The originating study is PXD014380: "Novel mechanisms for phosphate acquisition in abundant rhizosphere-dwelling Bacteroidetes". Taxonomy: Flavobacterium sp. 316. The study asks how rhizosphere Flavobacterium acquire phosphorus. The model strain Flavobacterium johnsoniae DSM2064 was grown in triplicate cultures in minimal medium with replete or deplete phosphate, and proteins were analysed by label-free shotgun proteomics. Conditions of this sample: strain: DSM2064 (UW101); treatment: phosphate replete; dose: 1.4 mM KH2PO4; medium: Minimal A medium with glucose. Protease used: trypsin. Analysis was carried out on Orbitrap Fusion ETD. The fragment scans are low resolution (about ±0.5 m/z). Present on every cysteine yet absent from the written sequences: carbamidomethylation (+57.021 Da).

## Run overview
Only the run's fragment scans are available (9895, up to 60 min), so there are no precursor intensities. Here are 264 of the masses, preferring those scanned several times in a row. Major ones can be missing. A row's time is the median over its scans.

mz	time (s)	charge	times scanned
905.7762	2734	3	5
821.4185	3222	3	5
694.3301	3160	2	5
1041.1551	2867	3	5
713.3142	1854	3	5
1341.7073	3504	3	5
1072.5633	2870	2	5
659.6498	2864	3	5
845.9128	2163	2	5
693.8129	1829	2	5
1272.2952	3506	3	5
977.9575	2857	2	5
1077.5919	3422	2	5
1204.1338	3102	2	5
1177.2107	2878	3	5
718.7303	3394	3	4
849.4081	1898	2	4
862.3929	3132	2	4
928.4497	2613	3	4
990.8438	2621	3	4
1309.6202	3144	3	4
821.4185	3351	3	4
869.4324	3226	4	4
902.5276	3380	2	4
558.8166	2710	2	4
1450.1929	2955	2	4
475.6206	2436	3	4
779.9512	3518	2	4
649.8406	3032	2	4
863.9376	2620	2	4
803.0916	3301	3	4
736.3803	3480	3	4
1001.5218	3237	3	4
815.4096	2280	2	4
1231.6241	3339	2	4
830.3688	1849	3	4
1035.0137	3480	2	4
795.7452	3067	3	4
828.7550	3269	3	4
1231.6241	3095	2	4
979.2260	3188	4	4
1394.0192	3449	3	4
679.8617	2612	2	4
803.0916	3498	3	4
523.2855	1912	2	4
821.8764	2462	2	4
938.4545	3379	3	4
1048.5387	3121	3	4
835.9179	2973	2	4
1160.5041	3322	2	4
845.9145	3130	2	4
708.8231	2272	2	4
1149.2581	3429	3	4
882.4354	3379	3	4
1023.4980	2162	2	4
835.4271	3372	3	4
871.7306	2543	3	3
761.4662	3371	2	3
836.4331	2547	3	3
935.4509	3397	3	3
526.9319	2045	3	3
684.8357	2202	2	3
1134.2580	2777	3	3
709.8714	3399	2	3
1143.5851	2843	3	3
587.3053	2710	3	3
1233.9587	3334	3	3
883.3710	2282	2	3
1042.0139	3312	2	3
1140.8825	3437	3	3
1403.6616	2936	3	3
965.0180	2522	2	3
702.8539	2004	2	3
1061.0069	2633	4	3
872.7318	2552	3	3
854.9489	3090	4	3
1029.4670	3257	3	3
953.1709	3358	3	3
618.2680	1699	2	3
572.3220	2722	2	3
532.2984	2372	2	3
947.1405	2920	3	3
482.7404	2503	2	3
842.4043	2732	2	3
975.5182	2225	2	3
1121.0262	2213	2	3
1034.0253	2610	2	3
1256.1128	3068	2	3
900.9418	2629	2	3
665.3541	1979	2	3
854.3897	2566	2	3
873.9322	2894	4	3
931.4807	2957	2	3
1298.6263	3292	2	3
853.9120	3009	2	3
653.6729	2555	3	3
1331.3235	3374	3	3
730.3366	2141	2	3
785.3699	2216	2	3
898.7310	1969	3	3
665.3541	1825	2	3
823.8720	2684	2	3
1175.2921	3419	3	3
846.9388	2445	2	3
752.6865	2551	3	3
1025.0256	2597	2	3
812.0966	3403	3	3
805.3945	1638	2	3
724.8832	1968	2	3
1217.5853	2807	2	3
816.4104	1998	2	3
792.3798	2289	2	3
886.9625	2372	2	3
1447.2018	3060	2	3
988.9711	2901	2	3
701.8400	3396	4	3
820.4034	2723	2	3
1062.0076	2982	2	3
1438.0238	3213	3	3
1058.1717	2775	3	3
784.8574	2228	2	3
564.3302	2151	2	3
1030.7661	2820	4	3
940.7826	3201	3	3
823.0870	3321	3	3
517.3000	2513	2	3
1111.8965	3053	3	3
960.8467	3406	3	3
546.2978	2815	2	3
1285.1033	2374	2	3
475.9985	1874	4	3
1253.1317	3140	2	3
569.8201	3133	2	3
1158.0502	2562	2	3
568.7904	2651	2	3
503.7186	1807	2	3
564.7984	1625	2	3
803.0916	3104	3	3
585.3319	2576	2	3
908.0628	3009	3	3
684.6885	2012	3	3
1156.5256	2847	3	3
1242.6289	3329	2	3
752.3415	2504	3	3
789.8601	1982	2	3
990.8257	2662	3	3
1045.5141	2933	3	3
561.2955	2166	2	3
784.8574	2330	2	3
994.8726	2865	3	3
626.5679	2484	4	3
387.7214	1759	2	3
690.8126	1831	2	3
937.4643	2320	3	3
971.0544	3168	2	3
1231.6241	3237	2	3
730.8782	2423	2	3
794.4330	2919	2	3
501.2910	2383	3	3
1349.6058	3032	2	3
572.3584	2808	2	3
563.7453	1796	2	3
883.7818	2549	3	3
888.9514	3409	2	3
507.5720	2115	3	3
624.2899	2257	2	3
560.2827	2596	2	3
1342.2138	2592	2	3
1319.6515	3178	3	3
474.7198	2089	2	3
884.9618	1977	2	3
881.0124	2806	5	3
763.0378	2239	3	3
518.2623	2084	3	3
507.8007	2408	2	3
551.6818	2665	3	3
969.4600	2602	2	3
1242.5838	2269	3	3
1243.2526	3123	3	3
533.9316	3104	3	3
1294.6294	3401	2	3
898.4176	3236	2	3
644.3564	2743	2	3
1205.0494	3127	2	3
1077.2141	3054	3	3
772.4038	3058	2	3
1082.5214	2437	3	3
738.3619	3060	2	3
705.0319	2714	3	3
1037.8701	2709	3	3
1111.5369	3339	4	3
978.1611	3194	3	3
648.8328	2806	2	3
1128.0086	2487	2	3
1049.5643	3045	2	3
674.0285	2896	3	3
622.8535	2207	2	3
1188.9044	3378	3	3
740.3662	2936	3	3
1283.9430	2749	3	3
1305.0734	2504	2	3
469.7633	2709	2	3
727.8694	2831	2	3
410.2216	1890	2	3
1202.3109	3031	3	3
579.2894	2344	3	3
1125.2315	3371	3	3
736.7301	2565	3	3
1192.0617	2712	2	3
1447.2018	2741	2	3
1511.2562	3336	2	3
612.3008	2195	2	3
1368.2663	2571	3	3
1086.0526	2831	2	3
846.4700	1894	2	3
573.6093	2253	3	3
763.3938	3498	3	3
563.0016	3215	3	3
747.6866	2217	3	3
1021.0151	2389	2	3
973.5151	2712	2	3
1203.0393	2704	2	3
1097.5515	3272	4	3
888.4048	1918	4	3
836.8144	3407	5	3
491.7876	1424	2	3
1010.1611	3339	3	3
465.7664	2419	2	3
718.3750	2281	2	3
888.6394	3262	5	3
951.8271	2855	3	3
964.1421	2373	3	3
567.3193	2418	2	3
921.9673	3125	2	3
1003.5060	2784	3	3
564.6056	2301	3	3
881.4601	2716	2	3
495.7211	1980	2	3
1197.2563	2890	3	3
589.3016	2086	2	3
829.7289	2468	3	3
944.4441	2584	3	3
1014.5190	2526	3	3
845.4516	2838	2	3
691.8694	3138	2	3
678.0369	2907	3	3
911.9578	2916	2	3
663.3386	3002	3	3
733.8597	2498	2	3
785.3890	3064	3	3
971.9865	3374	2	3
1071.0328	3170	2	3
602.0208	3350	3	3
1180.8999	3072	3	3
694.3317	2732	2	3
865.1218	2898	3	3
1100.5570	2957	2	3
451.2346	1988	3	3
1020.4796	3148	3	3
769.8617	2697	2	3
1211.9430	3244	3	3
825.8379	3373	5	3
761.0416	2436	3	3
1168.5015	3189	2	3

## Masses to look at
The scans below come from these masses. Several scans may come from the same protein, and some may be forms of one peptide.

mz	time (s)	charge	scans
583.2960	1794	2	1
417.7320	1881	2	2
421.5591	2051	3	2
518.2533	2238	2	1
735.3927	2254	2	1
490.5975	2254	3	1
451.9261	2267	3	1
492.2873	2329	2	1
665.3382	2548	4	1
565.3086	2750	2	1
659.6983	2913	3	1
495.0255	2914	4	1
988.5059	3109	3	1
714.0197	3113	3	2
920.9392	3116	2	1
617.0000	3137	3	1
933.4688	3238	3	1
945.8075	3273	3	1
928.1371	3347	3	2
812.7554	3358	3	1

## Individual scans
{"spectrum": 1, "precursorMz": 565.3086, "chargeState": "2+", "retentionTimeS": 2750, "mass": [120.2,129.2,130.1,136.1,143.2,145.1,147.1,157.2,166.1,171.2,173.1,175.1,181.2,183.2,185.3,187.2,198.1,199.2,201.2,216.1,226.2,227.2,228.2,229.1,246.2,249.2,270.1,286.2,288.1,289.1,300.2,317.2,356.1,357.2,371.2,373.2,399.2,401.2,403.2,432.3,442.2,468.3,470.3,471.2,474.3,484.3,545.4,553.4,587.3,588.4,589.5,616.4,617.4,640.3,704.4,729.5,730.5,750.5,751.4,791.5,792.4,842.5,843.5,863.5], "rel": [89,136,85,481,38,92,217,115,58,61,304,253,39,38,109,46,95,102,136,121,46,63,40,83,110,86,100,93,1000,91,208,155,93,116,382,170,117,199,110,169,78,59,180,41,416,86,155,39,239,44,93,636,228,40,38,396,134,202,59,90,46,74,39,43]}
Top candidate: DGDLIAIDAVK - secure
Matched peaks:
y1-H2O: 129.2
a2: 145.1
y1: 147.1
b2: 173.1
y2: 246.2
b3-H2O: 270.1
b3: 288.1
y3-NH3: 300.2
y3: 317.2
a4: 373.2
b4: 401.2
y4: 432.3
y5: 545.4
y6: 616.4
y6 13C: 617.4
y7: 729.5
y7 13C: 730.5
y8: 842.5
y8 13C: 843.5

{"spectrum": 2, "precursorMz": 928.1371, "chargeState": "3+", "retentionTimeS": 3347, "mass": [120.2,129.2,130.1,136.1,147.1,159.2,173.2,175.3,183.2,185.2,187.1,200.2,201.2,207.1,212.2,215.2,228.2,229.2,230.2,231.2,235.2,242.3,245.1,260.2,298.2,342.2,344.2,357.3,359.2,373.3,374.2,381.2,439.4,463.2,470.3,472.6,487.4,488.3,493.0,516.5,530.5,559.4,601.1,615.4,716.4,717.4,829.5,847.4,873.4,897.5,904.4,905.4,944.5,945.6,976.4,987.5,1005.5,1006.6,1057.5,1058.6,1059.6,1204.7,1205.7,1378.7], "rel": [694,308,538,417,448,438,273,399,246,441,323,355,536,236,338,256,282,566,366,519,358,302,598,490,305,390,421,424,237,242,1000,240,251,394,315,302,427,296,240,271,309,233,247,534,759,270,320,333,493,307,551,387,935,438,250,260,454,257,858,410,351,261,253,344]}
Top candidate: DIPHPAIEALFTVDEETGMTGALNLK - secure
Matched peaks:
Imm-F: 120.2
y1: 147.1
a2: 201.2
b2: 229.2
y2: 260.2
a3: 298.2
y3: 374.2
b4: 463.2
y4: 487.4
y6: 615.4
y7: 716.4
y7 13C: 717.4
y8: 847.4
b8: 873.4
y9: 904.4
y9 13C: 905.4
b9: 944.5
b9 13C: 945.6
y10-H2O: 987.5
y10: 1005.5
y10 13C: 1006.6
b10: 1057.5
b10 13C: 1058.6
b11: 1204.7
y13: 1378.7

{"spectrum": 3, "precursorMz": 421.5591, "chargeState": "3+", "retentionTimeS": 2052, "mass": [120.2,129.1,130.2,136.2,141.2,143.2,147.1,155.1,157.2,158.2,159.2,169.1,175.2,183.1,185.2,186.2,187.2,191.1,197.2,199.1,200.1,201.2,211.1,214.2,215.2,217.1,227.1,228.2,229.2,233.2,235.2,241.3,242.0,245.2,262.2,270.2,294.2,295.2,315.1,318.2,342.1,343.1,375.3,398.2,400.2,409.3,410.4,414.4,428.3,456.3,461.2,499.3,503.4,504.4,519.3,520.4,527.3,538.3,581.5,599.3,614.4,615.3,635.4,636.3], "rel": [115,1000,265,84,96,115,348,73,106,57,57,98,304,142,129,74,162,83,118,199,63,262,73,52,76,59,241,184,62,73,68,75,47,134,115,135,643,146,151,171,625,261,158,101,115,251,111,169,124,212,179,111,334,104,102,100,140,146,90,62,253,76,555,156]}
Top candidate: VKGEITPEDFK - secure
Matched peaks:
Imm-F: 120.2
y1-H2O: 129.1
b3^2: 143.2
y1: 147.1
b2-NH3: 211.1
y2: 294.2
y5^2: 318.2
y3: 409.3
b5: 527.3
y4: 538.3
y5: 635.4
y5 13C: 636.3

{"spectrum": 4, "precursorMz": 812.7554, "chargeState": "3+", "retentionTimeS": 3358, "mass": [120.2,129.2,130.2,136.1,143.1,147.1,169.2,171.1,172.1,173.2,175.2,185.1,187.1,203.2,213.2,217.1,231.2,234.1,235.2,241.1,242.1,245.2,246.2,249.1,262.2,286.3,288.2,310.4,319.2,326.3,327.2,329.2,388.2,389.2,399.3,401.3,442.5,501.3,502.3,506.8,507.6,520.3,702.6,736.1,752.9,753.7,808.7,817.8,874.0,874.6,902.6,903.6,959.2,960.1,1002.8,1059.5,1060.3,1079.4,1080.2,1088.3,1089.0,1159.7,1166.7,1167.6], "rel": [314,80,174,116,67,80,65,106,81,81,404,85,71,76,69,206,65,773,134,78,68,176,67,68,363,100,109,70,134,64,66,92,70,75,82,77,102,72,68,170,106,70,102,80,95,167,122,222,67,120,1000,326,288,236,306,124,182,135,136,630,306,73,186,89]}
Top candidate: NFGNSLGLETFEDEIRNVIIR - secure
Matched peaks:
Imm-F: 120.2
y1: 175.2
b4^2: 217.1
a2: 234.1
b2-NH3: 245.2
b2: 262.2
y2: 288.2
b3: 319.2
y3: 401.3
y7^2: 442.5
y8^2: 506.8
b5: 520.3
y11^2: 702.6
y12^2: 752.9
y13-H2O^2: 808.7
y13^2: 817.8
y14^2: 874.0
y15^2: 902.6
y16^2: 959.2
y17^2: 1002.8
y18^2: 1059.5
y19^2: 1088.3

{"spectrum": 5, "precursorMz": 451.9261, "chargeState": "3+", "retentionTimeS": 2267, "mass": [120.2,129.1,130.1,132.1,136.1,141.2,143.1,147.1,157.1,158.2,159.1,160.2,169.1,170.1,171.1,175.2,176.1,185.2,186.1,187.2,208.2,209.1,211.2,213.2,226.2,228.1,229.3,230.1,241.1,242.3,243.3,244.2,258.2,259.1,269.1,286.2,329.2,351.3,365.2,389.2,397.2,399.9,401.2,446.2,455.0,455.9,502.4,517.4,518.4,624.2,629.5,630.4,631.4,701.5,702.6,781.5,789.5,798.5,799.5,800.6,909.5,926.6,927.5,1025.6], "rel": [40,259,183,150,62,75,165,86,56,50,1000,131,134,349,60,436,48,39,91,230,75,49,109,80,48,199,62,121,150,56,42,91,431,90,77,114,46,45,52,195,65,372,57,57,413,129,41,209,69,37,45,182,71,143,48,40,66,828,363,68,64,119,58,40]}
Top candidate: AAWVQPALKVDR - secure
Matched peaks:
b2: 143.1
Imm-W: 159.1
y1: 175.2
b3: 329.2
y6^2: 351.3
y3: 389.2
y7^2: 399.9
y8-H2O^2: 455.0
y4: 517.4
y4 13C: 518.4
y5: 630.4
y5 13C: 631.4
y6: 701.5
y6 13C: 702.6
y7-NH3: 781.5
y7: 798.5
y7 13C: 799.5
y8: 926.6
y8 13C: 927.5
y9: 1025.6

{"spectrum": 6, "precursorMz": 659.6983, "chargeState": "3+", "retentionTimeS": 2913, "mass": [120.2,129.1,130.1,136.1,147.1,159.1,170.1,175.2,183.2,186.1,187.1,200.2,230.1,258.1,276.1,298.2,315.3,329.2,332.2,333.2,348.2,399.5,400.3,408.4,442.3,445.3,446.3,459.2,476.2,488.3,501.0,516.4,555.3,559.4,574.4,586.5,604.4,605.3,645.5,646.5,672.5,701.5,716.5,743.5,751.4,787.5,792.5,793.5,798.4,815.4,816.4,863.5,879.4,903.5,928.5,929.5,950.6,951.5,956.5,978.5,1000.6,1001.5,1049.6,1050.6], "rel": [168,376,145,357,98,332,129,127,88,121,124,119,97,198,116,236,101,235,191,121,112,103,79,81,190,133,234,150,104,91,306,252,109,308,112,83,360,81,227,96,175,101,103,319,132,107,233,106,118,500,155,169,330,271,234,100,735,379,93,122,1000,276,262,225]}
Top candidate: WKGESLNIVSAFEALGKK - secure
Matched peaks:
Imm-F: 120.2
y1-H2O: 129.1
y1: 147.1
Imm-W: 159.1
b2-NH3: 298.2
b2: 315.3
y3: 332.2
b7^2: 408.4
y4: 445.3
y5: 516.4
y16^3: 555.3
y6: 645.5
y6 13C: 646.5
b6: 701.5
a7: 787.5
y7: 792.5
y7 13C: 793.5
b7: 815.4
b7 13C: 816.4
y8: 863.5
b8: 928.5
b8 13C: 929.5
y9: 950.6
y9 13C: 951.5
y10: 1049.6

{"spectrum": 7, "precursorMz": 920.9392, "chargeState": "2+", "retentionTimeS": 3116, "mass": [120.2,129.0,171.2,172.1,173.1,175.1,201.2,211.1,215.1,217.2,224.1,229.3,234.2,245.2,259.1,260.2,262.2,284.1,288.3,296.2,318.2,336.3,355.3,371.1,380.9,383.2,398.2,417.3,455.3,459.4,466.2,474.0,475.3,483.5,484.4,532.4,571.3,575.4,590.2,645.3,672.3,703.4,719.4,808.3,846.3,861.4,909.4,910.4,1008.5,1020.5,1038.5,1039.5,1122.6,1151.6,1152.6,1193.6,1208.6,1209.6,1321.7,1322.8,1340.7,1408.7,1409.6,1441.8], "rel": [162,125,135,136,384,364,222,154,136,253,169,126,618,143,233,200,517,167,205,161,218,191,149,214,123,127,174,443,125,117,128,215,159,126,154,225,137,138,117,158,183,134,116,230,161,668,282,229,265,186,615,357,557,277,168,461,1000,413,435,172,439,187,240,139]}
Compared with scan 4, this peptide measures about 595.38 Da lighter. The peaks in common include that scan's b2, y1 and y2.
Top candidate: NFGNSLGLETFEDEIR - secure
Matched peaks:
Imm-F: 120.2
y1: 175.1
a2: 234.2
b2-NH3: 245.2
b2: 262.2
y2: 288.3
y3: 417.3
y4: 532.4
b7-H2O: 672.3
y7: 909.4
y8-H2O: 1020.5
y8: 1038.5
y8 13C: 1039.5
y9: 1151.6
y9 13C: 1152.6
y10: 1208.6
y10 13C: 1209.6
y11: 1321.7
y11 13C: 1322.8
y12: 1408.7

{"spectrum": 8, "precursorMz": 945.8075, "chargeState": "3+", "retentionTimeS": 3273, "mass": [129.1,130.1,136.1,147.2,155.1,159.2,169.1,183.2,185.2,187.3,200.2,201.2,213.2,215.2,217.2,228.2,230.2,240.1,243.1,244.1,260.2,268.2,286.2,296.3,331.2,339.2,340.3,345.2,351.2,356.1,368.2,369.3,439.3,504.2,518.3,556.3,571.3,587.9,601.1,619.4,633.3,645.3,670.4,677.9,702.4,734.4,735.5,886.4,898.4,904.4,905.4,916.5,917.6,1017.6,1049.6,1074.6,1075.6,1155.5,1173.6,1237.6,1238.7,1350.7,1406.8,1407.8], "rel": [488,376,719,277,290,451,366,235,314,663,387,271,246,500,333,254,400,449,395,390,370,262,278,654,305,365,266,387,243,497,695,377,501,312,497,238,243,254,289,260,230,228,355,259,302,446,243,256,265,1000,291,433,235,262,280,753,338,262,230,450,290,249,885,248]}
Top candidate: TITQDQTQPAAQAMLYGIGLTEEDLK - secure
Matched peaks:
y1-H2O: 129.1
Imm-Y: 136.1
y1: 147.2
a2: 187.3
b2: 215.2
y2: 260.2
y4: 504.2
y11^2: 619.4
y5: 633.3
b13^2: 677.9
y6: 734.4
y6 13C: 735.5
y8-H2O: 886.4
b8-H2O: 898.4
y8: 904.4
y8 13C: 905.4
b8: 916.5
b8 13C: 917.6
y9: 1017.6
y10: 1074.6
y10 13C: 1075.6
b11: 1155.5
y11: 1237.6
y11 13C: 1238.7
y12: 1350.7

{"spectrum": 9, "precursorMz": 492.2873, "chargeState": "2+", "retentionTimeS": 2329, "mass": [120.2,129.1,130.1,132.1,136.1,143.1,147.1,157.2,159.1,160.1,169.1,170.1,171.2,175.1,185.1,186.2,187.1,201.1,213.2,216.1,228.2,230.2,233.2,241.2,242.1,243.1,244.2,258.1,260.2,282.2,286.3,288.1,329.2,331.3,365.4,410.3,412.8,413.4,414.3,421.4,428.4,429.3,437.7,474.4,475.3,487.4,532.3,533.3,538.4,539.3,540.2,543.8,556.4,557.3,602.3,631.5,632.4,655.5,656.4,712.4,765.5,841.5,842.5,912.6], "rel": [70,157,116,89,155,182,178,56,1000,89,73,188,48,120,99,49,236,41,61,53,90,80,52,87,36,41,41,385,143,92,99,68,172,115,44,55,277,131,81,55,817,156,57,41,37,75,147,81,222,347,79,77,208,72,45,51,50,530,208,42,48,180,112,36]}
Relative to scan 5, this peptide measures about 370.20 Da lighter. Recurring here: scan 5's b2 and b3. Moved by the same mass: that scan's y4 to 147.1 (y1 here), y5 to 260.2 (y2 here), y6 to 331.3 (y3 here), y7 to 428.4 (y4 here), y8 to 556.4 (y5 here).
Top candidate: AAWVQPALK - secure
Matched peaks:
y1-H2O: 129.1
b2: 143.1
y1: 147.1
Imm-W: 159.1
y2-NH3: 243.1
y2: 260.2
b3: 329.2
y3: 331.3
y7^2: 421.4
y4: 428.4
y4 13C: 429.3
b5-H2O or y5-H2O: 538.4
b5-NH3 or y5-NH3: 539.3
y5: 556.4
y5 13C: 557.3
y6: 655.5
y6 13C: 656.4
y7: 841.5
y7 13C: 842.5
y8: 912.6

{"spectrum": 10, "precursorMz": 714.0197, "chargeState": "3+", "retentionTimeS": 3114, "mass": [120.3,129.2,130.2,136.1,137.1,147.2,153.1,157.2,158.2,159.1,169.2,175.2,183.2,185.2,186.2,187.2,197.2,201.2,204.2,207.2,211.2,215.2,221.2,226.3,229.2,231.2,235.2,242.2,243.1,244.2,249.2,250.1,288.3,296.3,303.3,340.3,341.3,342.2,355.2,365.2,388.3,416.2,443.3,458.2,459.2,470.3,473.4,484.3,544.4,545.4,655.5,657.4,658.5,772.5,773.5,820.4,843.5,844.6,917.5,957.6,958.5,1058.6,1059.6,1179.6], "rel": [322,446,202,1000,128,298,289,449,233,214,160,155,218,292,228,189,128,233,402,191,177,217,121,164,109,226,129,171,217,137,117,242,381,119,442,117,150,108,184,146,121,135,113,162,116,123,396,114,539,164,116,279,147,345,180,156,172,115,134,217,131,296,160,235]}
Top candidate: ALFTEEEYAENADLAGLVGK - secure
Matched peaks:
Imm-F: 120.3
y1-H2O: 129.2
Imm-Y: 136.1
y1: 147.2
a2: 157.2
b2: 185.2
y2: 204.2
y3: 303.3
y4 or b4-NH3: 416.2
y5: 473.4
y6: 544.4
y6 13C: 545.4
y7: 657.4
y7 13C: 658.5
y8: 772.5
y8 13C: 773.5
b7: 820.4
y9: 843.5
y9 13C: 844.6
y10: 957.6
y10 13C: 958.5

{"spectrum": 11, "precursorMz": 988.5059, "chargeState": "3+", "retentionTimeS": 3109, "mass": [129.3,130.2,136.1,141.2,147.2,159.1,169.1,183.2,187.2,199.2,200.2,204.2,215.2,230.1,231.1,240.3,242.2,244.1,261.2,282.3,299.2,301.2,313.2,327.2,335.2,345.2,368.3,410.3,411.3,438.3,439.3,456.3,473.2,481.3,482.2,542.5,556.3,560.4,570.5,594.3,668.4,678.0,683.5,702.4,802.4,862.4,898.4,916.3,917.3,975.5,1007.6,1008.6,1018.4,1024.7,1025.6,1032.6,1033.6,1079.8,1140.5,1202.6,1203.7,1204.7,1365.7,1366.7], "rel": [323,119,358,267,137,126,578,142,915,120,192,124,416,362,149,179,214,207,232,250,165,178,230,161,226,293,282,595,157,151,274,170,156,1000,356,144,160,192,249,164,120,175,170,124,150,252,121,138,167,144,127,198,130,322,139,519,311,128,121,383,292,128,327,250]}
Compared with scan 8, the neutral mass is about 128.10 Da heavier. Shared peaks include scan 8's b2, b8, b13^2 and y1. Shifted by that mass: that scan's y6 to 862.4 (y7 here), y8 to 1032.6 (y9 here), y10 to 1202.6 (y11 here), y11 to 1365.7 (y12 here).
Top candidate: TITQDQTQPAAQAMLYGIGLTEEDLKK - probable
Matched peaks:
Imm-Y: 136.1
y1: 147.2
a2: 187.2
b2: 215.2
b13^2: 678.0
y12^2 or y19^3: 683.5
y7: 862.4
b8-H2O: 898.4
b8: 916.3
y25^3: 917.3
y8: 975.5
y19^2: 1024.7
y9: 1032.6
y9 13C: 1033.6
y20-H2O^2: 1079.8
y11: 1202.6
y11 13C: 1203.7
y12: 1365.7
y12 13C: 1366.7

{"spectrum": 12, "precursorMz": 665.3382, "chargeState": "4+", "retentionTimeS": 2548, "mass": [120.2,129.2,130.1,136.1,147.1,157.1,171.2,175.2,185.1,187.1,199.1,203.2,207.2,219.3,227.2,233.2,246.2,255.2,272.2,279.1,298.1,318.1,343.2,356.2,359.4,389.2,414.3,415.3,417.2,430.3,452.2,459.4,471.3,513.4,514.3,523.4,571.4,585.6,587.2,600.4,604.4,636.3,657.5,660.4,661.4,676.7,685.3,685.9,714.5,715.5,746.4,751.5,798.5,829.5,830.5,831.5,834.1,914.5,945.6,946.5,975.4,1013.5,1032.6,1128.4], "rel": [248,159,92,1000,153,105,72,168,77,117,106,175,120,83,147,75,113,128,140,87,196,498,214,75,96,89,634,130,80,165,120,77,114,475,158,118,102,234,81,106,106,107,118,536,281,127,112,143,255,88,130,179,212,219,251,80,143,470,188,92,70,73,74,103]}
Top candidate: FSGGSHGFVVGHVTPEAYDGGGIALVK - secure
Matched peaks:
Imm-F: 120.2
Imm-Y: 136.1
y1: 147.1
a2: 207.2
y2: 246.2
y5^2: 272.2
y3: 359.4
b8^2: 389.2
y4: 430.3
b12^2: 585.6
y6: 600.4
y7: 657.5
b14^2: 685.3
y8: 714.5
y8 13C: 715.5
b16^2: 798.5
y9: 829.5
b10: 975.4
b11: 1032.6

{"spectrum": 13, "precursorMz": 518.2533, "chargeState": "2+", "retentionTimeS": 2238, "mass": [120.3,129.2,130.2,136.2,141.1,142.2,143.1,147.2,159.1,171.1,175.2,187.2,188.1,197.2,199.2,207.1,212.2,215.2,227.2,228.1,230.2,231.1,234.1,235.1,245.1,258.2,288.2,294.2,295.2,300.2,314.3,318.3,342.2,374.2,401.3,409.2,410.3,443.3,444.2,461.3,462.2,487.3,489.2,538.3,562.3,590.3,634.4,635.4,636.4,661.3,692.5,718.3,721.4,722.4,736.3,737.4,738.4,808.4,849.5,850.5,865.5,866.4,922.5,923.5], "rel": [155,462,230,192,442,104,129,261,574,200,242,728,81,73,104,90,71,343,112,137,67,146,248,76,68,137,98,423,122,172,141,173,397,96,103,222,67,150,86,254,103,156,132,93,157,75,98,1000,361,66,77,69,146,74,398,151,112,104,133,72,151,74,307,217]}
Against scan 3, the neutral mass is about 227.16 Da lighter. Shared peaks include scan 3's y1, y2, y3, y4, y5 and y5^2. Moved by the same mass: that scan's b5 to 300.2 (b3 here).
Top candidate: GEITPEDFK - secure
Matched peaks:
y1-H2O: 129.2
y1: 147.2
a2: 159.1
b2: 187.2
y2: 294.2
b3: 300.2
y5^2: 318.3
b4: 401.3
y3: 409.2
y3 13C: 410.3
y4: 538.3
y5: 635.4
y5 13C: 636.4
y6-H2O: 718.3
y6: 736.3
y6 13C: 737.4
y7: 849.5
y7 13C: 850.5

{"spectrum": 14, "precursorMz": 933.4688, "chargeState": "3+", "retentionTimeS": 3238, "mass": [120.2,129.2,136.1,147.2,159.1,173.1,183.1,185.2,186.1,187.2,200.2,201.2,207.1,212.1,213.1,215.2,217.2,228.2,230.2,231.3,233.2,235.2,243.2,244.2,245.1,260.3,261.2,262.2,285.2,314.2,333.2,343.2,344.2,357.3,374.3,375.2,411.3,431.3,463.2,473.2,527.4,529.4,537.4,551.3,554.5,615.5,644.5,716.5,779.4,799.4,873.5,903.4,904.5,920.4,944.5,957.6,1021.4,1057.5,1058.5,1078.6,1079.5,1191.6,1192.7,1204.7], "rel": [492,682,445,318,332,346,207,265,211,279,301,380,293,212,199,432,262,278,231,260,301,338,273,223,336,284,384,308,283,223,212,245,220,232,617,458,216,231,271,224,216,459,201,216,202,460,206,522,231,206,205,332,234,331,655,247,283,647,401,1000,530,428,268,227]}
Compared with scan 2, this peptide measures about 16.00 Da heavier. Recurring here: that scan's b9, b10, b11, y1, y2, y3, y6 and y7. Moved by the same mass: scan 2's y9 to 920.4.
Top candidate: DIPHPAIEALFTVDEETGM(+15.99)TGALNLK - secure
Matched peaks:
Imm-F: 120.2
y1-H2O: 129.2
y1: 147.2
a2: 201.2
y2-NH3: 243.2
y2: 260.3
y3-NH3: 357.3
y3: 374.3
b4: 463.2
b10^2: 529.4
y6: 615.5
y7: 716.5
b8: 873.5
y9: 920.4
b9: 944.5
b10: 1057.5
b10 13C: 1058.5
b11: 1204.7

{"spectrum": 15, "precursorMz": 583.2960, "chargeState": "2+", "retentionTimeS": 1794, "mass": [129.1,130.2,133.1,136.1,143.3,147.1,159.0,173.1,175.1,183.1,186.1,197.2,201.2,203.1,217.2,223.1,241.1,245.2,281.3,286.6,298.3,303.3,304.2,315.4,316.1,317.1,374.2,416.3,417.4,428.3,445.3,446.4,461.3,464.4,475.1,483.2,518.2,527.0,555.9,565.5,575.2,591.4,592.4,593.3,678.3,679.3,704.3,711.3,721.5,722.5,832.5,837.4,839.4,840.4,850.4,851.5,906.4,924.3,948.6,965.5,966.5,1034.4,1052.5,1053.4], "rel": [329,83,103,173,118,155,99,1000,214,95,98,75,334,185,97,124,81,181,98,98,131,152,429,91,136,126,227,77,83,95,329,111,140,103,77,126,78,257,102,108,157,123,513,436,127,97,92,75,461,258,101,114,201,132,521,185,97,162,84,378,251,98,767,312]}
Top candidate: ISDEEFAARK - secure
Matched peaks:
y1-H2O: 129.1
y1: 147.1
a2: 173.1
b2-H2O: 183.1
b2: 201.2
b3-H2O: 298.3
y2: 303.3
b3: 316.1
y3: 374.2
y4-NH3: 428.3
y4 or b4: 445.3
y8^2: 483.2
y9^2: 527.0
y5: 592.4
y6: 721.5
y6 13C: 722.5
y7-H2O: 832.5
y7: 850.4
y7 13C: 851.5
y8: 965.5
y8 13C: 966.5
y9: 1052.5
y9 13C: 1053.4

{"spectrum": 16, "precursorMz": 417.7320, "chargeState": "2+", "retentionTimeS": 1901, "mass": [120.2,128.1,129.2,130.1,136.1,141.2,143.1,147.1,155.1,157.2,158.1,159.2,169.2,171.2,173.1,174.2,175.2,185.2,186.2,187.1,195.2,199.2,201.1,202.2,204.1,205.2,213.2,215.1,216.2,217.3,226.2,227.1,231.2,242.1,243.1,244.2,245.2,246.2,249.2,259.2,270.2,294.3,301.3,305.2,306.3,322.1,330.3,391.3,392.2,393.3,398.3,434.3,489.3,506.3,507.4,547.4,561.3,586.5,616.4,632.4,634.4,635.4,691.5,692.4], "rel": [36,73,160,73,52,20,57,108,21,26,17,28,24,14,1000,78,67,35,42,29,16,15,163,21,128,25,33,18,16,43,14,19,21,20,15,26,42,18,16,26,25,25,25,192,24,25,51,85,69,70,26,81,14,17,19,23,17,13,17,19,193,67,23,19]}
Top candidate: SISIETGK - secure
Matched peaks:
y1-H2O: 129.2
y1: 147.1
a2: 173.1
y2-H2O: 186.2
b2: 201.1
y2: 204.1
b3-H2O: 270.2
y3: 305.2
y4: 434.3
y6: 634.4
y6 13C: 635.4

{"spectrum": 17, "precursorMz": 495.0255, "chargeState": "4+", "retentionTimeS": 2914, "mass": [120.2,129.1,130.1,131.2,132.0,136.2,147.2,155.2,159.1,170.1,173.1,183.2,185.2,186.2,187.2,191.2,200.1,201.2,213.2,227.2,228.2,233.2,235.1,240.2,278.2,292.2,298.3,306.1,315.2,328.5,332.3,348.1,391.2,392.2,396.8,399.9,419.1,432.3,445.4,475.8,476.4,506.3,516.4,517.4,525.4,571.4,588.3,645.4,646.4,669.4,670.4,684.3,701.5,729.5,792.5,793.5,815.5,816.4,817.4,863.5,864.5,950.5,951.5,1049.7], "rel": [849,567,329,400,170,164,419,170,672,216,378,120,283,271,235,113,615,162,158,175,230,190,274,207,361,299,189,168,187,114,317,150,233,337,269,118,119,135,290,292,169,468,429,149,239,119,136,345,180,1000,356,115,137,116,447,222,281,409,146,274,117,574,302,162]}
The same neutral mass as scan 6, in a different charge state and at about the same time. The peaks in common include that scan's y3, y4, y5, y6, y7, y8, y9 and y10.
Top candidate: WKGESLNIVSAFEALGKK - secure
Matched peaks:
Imm-F: 120.2
y1-H2O: 129.1
y1: 147.2
Imm-W: 159.1
b2: 315.2
y3: 332.3
y7^2: 396.8
y8^2: 432.3
y4: 445.4
y9^2: 475.8
y5: 516.4
y5 13C: 517.4
y10^2: 525.4
b5: 588.3
y6: 645.4
y6 13C: 646.4
b6: 701.5
y7: 792.5
y7 13C: 793.5
b7: 815.5
y8: 863.5
y8 13C: 864.5
y9: 950.5
y9 13C: 951.5
y10: 1049.7

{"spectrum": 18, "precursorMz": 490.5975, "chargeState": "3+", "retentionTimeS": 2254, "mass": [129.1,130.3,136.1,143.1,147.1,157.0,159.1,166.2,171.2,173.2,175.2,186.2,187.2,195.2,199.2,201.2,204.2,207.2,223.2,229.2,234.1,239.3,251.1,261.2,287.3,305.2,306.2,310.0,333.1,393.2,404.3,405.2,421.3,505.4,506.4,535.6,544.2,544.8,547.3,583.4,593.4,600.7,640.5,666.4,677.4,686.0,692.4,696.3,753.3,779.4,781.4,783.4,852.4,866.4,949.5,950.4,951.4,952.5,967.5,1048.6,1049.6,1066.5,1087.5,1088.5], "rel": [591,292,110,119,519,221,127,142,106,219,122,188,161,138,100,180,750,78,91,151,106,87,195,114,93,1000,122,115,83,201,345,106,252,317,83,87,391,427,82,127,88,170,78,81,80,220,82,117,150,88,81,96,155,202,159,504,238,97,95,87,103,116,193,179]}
Top candidate: VGLIHGDCLTVTGK - secure
Matched peaks:
a2 or y1-H2O: 129.1
y1: 147.1
b2: 157.0
y2: 204.2
y3: 305.2
y4: 404.3
y4 13C: 405.2
y5: 505.4
y5 13C: 506.4
y10^2: 544.2
b11^2: 583.4
y11^2: 600.7
y13^2: 686.0
b7: 692.4
b8: 852.4
y9: 950.4
y9 13C: 951.4
b10-H2O: 1048.6
b10: 1066.5
y10: 1087.5

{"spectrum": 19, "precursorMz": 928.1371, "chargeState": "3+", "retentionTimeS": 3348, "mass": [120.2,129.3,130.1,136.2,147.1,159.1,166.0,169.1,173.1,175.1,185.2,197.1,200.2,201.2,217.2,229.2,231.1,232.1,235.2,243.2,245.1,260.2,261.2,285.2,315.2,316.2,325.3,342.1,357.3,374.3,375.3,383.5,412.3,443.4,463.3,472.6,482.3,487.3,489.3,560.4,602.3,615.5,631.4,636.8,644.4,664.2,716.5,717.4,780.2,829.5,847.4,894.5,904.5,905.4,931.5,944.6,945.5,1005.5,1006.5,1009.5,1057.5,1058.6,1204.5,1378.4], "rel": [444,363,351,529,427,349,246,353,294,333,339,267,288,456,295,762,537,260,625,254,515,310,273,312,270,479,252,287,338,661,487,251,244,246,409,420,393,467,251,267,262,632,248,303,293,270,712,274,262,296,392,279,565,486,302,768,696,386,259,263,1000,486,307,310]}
Same precursor as scan 2 and at about the same time. Shared peaks include that scan's y2, y3, y4, y6, y7, y8, y9 and y10.
Top candidate: DIPHPAIEALFTVDEETGMTGALNLK - secure
Matched peaks:
Imm-F: 120.2
y1: 147.1
b2: 229.2
y2-NH3: 243.2
y2: 260.2
b6^2: 316.2
y3: 374.3
b4: 463.3
y4: 487.3
b5: 560.4
y6: 615.5
b6: 631.4
y7: 716.5
y7 13C: 717.4
y8-H2O: 829.5
y8: 847.4
y9: 904.5
b9: 944.6
y10: 1005.5
y10 13C: 1006.5
b10: 1057.5
b10 13C: 1058.6

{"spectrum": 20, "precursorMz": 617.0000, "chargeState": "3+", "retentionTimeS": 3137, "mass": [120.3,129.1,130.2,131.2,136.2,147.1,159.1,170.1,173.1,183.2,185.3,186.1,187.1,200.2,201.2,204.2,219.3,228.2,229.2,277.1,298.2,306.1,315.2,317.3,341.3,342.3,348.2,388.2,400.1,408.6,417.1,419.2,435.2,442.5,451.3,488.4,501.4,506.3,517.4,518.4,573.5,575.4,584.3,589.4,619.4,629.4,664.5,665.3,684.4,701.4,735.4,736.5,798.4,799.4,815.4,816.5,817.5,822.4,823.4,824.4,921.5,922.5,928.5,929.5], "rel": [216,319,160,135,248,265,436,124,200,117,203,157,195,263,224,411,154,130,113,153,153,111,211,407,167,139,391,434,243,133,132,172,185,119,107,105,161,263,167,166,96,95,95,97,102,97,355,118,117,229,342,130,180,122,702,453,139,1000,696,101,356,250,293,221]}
Against scan 17, this peptide measures about 128.09 Da lighter. Shared peaks include scan 17's b2, b6, b7 and y1. Moved by the same mass: that scan's y3 to 204.2 (y2 here), y4 to 317.3 (y3 here), y5 to 388.2 (y4 here), y6 to 517.4 (y5 here), y7 to 664.5 (y6 here).
Top candidate: WKGESLNIVSAFEALGK - secure
Matched peaks:
y1-H2O: 129.1
y1: 147.1
Imm-W: 159.1
y2: 204.2
b2-NH3: 298.2
b2: 315.2
y3: 317.3
y4: 388.2
b4: 501.4
y5: 517.4
y6: 664.5
y6 13C: 665.3
b6: 701.4
y7: 735.4
y7 13C: 736.5
b7-NH3: 798.4
b7: 815.4
b7 13C: 816.5
y8: 822.4
y9: 921.5
y9 13C: 922.5
b8: 928.5
b8 13C: 929.5

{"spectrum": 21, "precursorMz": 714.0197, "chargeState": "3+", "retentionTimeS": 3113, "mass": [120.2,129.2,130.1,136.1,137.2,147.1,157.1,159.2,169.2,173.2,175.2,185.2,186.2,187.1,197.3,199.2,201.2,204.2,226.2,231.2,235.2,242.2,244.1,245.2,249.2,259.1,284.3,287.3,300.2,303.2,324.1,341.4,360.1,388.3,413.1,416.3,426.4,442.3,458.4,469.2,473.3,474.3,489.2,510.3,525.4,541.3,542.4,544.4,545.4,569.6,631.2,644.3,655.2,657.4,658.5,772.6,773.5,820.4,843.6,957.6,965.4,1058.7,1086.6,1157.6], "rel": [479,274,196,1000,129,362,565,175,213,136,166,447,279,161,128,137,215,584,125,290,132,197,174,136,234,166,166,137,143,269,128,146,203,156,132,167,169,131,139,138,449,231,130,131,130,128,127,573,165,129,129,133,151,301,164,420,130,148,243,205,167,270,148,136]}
The same precursor as scan 10 and at about the same time. Recurring here: scan 10's y2, y3, y5, y6, y7, y8, y9 and y10.
Top candidate: ALFTEEEYAENADLAGLVGK - secure
Matched peaks:
Imm-F: 120.2
Imm-Y: 136.1
y1: 147.1
a2: 157.1
b2: 185.2
y2: 204.2
y3: 303.2
y4: 416.3
y5: 473.3
y6: 544.4
y6 13C: 545.4
y7: 657.4
y7 13C: 658.5
y8: 772.6
y8 13C: 773.5
b7: 820.4
y9: 843.6
y10: 957.6
b8-H2O: 965.4
y11: 1086.6
y12: 1157.6

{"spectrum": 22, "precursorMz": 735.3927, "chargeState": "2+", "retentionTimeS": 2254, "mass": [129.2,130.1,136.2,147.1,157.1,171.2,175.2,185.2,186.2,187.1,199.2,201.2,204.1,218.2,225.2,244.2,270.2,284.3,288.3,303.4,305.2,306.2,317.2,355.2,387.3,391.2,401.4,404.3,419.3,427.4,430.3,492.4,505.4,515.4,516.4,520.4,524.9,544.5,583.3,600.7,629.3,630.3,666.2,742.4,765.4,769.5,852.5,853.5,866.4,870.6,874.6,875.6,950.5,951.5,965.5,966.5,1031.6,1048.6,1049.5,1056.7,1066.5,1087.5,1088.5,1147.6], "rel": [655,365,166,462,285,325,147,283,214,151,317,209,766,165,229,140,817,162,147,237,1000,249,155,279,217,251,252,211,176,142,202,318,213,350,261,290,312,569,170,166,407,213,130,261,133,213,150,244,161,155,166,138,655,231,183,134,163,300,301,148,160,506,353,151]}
Same neutral mass as scan 18, in a different charge state and at about the same time. The peaks in common include that scan's y1, y2, y3, y4, y5, y9, y10 and y10^2.
Top candidate: VGLIHGDCLTVTGK - secure
Matched peaks:
a2 or y1-H2O: 129.2
y1: 147.1
b2: 157.1
y2: 204.1
b3: 270.2
y3: 305.2
a4: 355.2
y4-NH3: 387.3
y4: 404.3
y5: 505.4
b5: 520.4
y10^2: 544.5
b8: 852.5
y9: 950.5
y9 13C: 951.5
b9: 965.5
b9 13C: 966.5
b10-H2O: 1048.6
b10: 1066.5
y10: 1087.5
y10 13C: 1088.5
b11-H2O: 1147.6

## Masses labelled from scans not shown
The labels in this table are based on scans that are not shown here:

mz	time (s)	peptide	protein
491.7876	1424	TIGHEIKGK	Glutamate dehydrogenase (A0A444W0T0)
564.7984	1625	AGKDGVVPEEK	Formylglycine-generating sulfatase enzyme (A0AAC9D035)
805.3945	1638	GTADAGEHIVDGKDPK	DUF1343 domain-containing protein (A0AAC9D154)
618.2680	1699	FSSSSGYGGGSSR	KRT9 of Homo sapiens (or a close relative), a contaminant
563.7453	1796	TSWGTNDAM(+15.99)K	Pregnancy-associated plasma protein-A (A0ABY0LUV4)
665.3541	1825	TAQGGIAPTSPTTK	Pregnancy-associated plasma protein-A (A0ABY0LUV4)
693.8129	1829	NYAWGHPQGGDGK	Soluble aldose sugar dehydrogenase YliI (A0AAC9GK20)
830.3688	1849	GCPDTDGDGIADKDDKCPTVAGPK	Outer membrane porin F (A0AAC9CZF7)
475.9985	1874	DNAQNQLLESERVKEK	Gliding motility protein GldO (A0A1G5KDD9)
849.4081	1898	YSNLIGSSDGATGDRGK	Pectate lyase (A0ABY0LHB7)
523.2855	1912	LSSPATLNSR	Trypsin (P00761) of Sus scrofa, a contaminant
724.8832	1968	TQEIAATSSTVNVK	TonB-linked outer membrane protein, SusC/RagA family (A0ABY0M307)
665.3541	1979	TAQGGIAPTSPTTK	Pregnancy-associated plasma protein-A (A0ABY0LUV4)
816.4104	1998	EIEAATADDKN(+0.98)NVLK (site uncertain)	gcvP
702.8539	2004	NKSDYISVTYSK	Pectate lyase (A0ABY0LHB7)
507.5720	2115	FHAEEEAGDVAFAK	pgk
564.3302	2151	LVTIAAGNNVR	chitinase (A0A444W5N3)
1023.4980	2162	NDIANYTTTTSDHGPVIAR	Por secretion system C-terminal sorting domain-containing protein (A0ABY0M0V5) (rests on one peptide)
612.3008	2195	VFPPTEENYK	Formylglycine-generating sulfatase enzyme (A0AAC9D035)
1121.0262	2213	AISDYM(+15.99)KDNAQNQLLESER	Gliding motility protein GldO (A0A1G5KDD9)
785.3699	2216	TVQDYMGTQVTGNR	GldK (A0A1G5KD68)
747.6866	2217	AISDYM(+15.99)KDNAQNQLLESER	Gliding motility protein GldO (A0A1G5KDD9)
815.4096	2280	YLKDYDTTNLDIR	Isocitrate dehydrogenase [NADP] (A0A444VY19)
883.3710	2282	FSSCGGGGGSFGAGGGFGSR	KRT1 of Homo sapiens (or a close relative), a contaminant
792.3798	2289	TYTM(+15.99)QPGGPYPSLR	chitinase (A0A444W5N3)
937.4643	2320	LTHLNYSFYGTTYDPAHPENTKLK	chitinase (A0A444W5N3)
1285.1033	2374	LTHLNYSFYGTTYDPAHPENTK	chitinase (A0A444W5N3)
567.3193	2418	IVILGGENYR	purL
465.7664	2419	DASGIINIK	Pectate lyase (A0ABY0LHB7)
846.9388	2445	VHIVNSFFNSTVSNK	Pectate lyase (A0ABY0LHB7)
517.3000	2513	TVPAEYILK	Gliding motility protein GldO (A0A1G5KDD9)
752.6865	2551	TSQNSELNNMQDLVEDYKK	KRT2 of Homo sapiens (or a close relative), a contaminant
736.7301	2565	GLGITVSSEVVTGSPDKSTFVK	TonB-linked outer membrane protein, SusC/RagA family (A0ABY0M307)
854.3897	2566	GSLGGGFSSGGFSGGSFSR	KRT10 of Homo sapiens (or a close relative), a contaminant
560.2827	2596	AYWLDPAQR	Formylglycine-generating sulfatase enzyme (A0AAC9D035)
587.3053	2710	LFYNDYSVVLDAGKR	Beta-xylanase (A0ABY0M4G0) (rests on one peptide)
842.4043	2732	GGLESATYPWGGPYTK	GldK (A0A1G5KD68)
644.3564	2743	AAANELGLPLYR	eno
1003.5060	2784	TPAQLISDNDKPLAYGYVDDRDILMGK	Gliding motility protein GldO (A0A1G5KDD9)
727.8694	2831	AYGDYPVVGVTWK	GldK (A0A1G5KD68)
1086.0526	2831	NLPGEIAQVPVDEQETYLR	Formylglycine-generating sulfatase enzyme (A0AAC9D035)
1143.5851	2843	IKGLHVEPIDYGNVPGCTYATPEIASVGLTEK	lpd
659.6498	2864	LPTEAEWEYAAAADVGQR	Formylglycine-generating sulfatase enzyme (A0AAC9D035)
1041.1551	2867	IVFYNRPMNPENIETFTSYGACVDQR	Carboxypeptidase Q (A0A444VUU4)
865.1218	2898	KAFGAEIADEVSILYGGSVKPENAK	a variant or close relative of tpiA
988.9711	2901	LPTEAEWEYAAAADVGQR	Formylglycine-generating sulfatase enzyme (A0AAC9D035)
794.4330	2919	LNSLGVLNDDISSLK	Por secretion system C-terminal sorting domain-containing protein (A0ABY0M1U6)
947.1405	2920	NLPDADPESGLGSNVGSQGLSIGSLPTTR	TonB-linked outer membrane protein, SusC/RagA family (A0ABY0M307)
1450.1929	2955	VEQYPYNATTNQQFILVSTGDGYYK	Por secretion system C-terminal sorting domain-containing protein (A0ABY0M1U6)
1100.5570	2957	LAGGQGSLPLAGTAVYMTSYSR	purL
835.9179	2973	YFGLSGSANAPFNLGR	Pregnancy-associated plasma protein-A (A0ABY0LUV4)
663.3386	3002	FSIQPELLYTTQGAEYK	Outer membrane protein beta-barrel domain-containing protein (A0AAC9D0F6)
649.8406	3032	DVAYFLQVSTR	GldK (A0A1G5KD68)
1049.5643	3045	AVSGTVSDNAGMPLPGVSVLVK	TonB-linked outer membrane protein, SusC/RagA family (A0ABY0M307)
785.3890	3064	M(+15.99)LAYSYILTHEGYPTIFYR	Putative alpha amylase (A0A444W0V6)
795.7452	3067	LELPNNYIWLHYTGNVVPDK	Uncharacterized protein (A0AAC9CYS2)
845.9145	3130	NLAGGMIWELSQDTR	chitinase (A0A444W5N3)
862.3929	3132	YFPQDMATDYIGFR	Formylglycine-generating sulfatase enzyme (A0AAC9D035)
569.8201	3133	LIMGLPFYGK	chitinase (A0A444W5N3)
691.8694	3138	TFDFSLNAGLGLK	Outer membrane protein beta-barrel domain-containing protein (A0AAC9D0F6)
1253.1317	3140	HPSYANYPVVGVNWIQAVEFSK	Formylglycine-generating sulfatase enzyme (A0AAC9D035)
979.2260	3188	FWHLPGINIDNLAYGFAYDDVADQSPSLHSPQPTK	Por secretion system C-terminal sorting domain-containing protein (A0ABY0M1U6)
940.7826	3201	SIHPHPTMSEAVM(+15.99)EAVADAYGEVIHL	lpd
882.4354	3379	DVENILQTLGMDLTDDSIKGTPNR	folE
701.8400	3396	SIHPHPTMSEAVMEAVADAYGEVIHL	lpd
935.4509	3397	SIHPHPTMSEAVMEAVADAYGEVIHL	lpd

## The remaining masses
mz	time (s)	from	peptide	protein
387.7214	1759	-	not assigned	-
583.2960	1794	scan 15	ISDEEFAARK	ilvD
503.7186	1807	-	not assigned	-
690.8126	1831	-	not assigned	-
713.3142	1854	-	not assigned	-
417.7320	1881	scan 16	SISIETGK	pnp
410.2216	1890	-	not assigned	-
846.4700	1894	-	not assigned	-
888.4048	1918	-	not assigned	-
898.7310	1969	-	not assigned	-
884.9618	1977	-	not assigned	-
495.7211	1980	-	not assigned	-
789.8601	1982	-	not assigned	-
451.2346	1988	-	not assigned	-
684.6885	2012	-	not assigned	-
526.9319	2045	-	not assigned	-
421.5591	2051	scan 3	VKGEITPEDFK	ilvD
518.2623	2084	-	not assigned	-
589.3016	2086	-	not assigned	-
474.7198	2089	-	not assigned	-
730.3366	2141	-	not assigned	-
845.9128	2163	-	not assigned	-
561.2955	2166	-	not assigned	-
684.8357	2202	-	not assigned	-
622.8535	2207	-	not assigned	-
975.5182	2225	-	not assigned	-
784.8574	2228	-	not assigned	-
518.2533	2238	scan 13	GEITPEDFK	ilvD
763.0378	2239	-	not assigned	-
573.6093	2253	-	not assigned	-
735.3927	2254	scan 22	VGLIHGDCLTVTGK	ilvD
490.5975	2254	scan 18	VGLIHGDCLTVTGK	ilvD
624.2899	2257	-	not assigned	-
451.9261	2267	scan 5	AAWVQPALKVDR	ilvD
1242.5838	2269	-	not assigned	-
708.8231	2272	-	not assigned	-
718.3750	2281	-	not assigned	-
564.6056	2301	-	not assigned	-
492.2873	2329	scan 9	AAWVQPALK	ilvD
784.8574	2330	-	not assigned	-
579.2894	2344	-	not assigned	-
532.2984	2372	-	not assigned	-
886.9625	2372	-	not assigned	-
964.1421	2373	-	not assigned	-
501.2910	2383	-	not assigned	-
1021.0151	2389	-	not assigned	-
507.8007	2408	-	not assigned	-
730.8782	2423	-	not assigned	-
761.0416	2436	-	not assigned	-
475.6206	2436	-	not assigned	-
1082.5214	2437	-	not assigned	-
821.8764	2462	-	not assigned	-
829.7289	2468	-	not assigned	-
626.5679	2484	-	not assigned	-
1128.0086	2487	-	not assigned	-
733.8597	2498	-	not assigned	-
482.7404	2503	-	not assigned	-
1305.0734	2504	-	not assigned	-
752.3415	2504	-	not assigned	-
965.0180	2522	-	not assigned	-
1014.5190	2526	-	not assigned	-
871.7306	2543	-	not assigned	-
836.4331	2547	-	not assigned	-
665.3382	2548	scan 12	FSGGSHGFVVGHVTPEAYDGGGIALVK	ilvD
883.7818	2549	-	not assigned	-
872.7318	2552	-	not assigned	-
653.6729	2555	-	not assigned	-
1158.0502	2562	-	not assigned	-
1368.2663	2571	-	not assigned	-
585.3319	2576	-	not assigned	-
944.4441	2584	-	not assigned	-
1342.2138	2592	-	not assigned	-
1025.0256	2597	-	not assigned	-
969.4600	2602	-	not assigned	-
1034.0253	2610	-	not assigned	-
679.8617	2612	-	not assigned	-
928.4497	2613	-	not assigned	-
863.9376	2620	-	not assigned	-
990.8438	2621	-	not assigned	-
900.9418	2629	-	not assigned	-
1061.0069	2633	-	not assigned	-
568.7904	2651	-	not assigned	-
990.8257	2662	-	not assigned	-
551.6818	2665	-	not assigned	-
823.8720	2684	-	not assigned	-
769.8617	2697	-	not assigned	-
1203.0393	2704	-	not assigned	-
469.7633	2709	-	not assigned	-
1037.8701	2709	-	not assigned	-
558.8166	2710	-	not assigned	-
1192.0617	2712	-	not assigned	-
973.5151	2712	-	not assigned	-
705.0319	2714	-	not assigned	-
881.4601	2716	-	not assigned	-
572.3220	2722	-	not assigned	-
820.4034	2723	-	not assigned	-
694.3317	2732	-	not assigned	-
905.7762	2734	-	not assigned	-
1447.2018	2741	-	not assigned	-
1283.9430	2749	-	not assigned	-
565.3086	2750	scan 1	DGDLIAIDAVK	ilvD
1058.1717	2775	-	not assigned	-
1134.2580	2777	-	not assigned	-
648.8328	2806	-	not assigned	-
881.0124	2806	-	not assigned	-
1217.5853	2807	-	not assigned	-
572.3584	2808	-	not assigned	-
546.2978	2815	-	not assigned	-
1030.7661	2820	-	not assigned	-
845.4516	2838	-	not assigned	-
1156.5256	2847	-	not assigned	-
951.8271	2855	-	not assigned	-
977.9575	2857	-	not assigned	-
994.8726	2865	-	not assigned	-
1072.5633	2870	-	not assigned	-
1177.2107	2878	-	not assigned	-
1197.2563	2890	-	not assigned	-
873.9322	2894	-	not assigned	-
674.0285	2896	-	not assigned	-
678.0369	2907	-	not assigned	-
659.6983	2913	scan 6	WKGESLNIVSAFEALGKK	ilvD
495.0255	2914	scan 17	WKGESLNIVSAFEALGKK	ilvD
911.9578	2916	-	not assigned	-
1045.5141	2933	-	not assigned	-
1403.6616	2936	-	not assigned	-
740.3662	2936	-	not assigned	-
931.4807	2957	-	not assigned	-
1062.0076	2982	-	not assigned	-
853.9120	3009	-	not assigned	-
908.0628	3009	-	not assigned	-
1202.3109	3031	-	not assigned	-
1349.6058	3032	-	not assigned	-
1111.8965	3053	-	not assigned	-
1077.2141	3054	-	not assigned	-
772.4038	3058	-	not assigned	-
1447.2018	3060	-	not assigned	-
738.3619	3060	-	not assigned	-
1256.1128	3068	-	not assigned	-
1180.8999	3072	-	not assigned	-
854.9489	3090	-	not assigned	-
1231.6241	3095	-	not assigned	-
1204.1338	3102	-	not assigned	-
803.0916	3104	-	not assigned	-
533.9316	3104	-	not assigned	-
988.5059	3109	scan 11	TITQDQTQPAAQAMLYGIGLTEEDLKK	ilvD
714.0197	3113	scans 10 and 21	ALFTEEEYAENADLAGLVGK	pnp
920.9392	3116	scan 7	NFGNSLGLETFEDEIR	pepD
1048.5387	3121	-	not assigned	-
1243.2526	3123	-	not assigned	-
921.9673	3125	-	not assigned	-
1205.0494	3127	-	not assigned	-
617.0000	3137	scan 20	WKGESLNIVSAFEALGK	ilvD
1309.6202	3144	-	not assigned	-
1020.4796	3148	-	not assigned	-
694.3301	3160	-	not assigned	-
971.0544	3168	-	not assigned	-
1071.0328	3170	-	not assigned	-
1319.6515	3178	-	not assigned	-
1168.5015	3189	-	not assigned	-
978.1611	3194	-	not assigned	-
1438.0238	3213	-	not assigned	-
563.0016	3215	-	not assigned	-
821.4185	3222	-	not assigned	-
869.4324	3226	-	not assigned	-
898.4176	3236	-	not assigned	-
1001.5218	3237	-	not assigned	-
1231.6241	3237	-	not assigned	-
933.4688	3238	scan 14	DIPHPAIEALFTVDEETGM(+15.99)TGALNLK	pepD
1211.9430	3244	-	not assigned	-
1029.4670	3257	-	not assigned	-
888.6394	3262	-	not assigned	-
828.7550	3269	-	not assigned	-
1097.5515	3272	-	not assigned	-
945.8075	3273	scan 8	TITQDQTQPAAQAMLYGIGLTEEDLK	ilvD
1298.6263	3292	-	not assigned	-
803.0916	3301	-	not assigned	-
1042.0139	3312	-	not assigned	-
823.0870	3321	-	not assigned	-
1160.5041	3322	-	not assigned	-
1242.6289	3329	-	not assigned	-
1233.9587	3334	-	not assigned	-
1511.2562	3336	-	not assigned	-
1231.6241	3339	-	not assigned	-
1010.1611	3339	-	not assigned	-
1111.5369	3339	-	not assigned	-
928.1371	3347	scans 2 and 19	DIPHPAIEALFTVDEETGMTGALNLK	pepD
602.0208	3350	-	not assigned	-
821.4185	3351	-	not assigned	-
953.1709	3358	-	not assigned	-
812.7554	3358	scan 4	NFGNSLGLETFEDEIRNVIIR	pepD
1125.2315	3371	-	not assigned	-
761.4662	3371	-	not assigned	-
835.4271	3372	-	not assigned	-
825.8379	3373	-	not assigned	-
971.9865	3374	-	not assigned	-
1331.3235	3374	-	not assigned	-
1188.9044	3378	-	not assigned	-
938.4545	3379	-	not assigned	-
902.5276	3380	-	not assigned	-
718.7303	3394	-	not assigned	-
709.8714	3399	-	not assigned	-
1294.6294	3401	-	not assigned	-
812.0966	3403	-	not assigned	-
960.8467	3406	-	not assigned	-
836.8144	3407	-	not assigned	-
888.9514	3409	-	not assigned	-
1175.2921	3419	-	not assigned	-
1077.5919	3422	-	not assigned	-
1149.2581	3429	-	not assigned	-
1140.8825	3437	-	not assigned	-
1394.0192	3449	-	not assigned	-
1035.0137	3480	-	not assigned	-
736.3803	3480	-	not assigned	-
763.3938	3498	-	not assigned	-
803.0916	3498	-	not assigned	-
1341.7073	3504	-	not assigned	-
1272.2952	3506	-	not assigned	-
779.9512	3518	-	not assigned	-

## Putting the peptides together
- Scans 1, 3, 5, 6, 8, 9, 11, 12, 13, 15, 17, 18, 20 and 22: 12 peptides of Dihydroxy-acid dehydratase (ilvD, A0AAC9D341, Flavobacterium anhuiense). These scans cover residues 9-35, 154-182, 334-347, 471-508 and 515-536 of its 557 residues.
- Scans 2, 4, 7, 14 and 19: 3 peptides of Cytosol non-specific dipeptidase (pepD, A0AAC9D0H5, Flavobacterium anhuiense). These scans cover residues 39-59 and 132-157 of its 486 residues.
- Scans 10, 16 and 21: 2 peptides of Polyribonucleotide nucleotidyltransferase (pnp, A0AAC9CYT4, Flavobacterium anhuiense). These scans cover residues 17-24 and 283-302 of its 714 residues.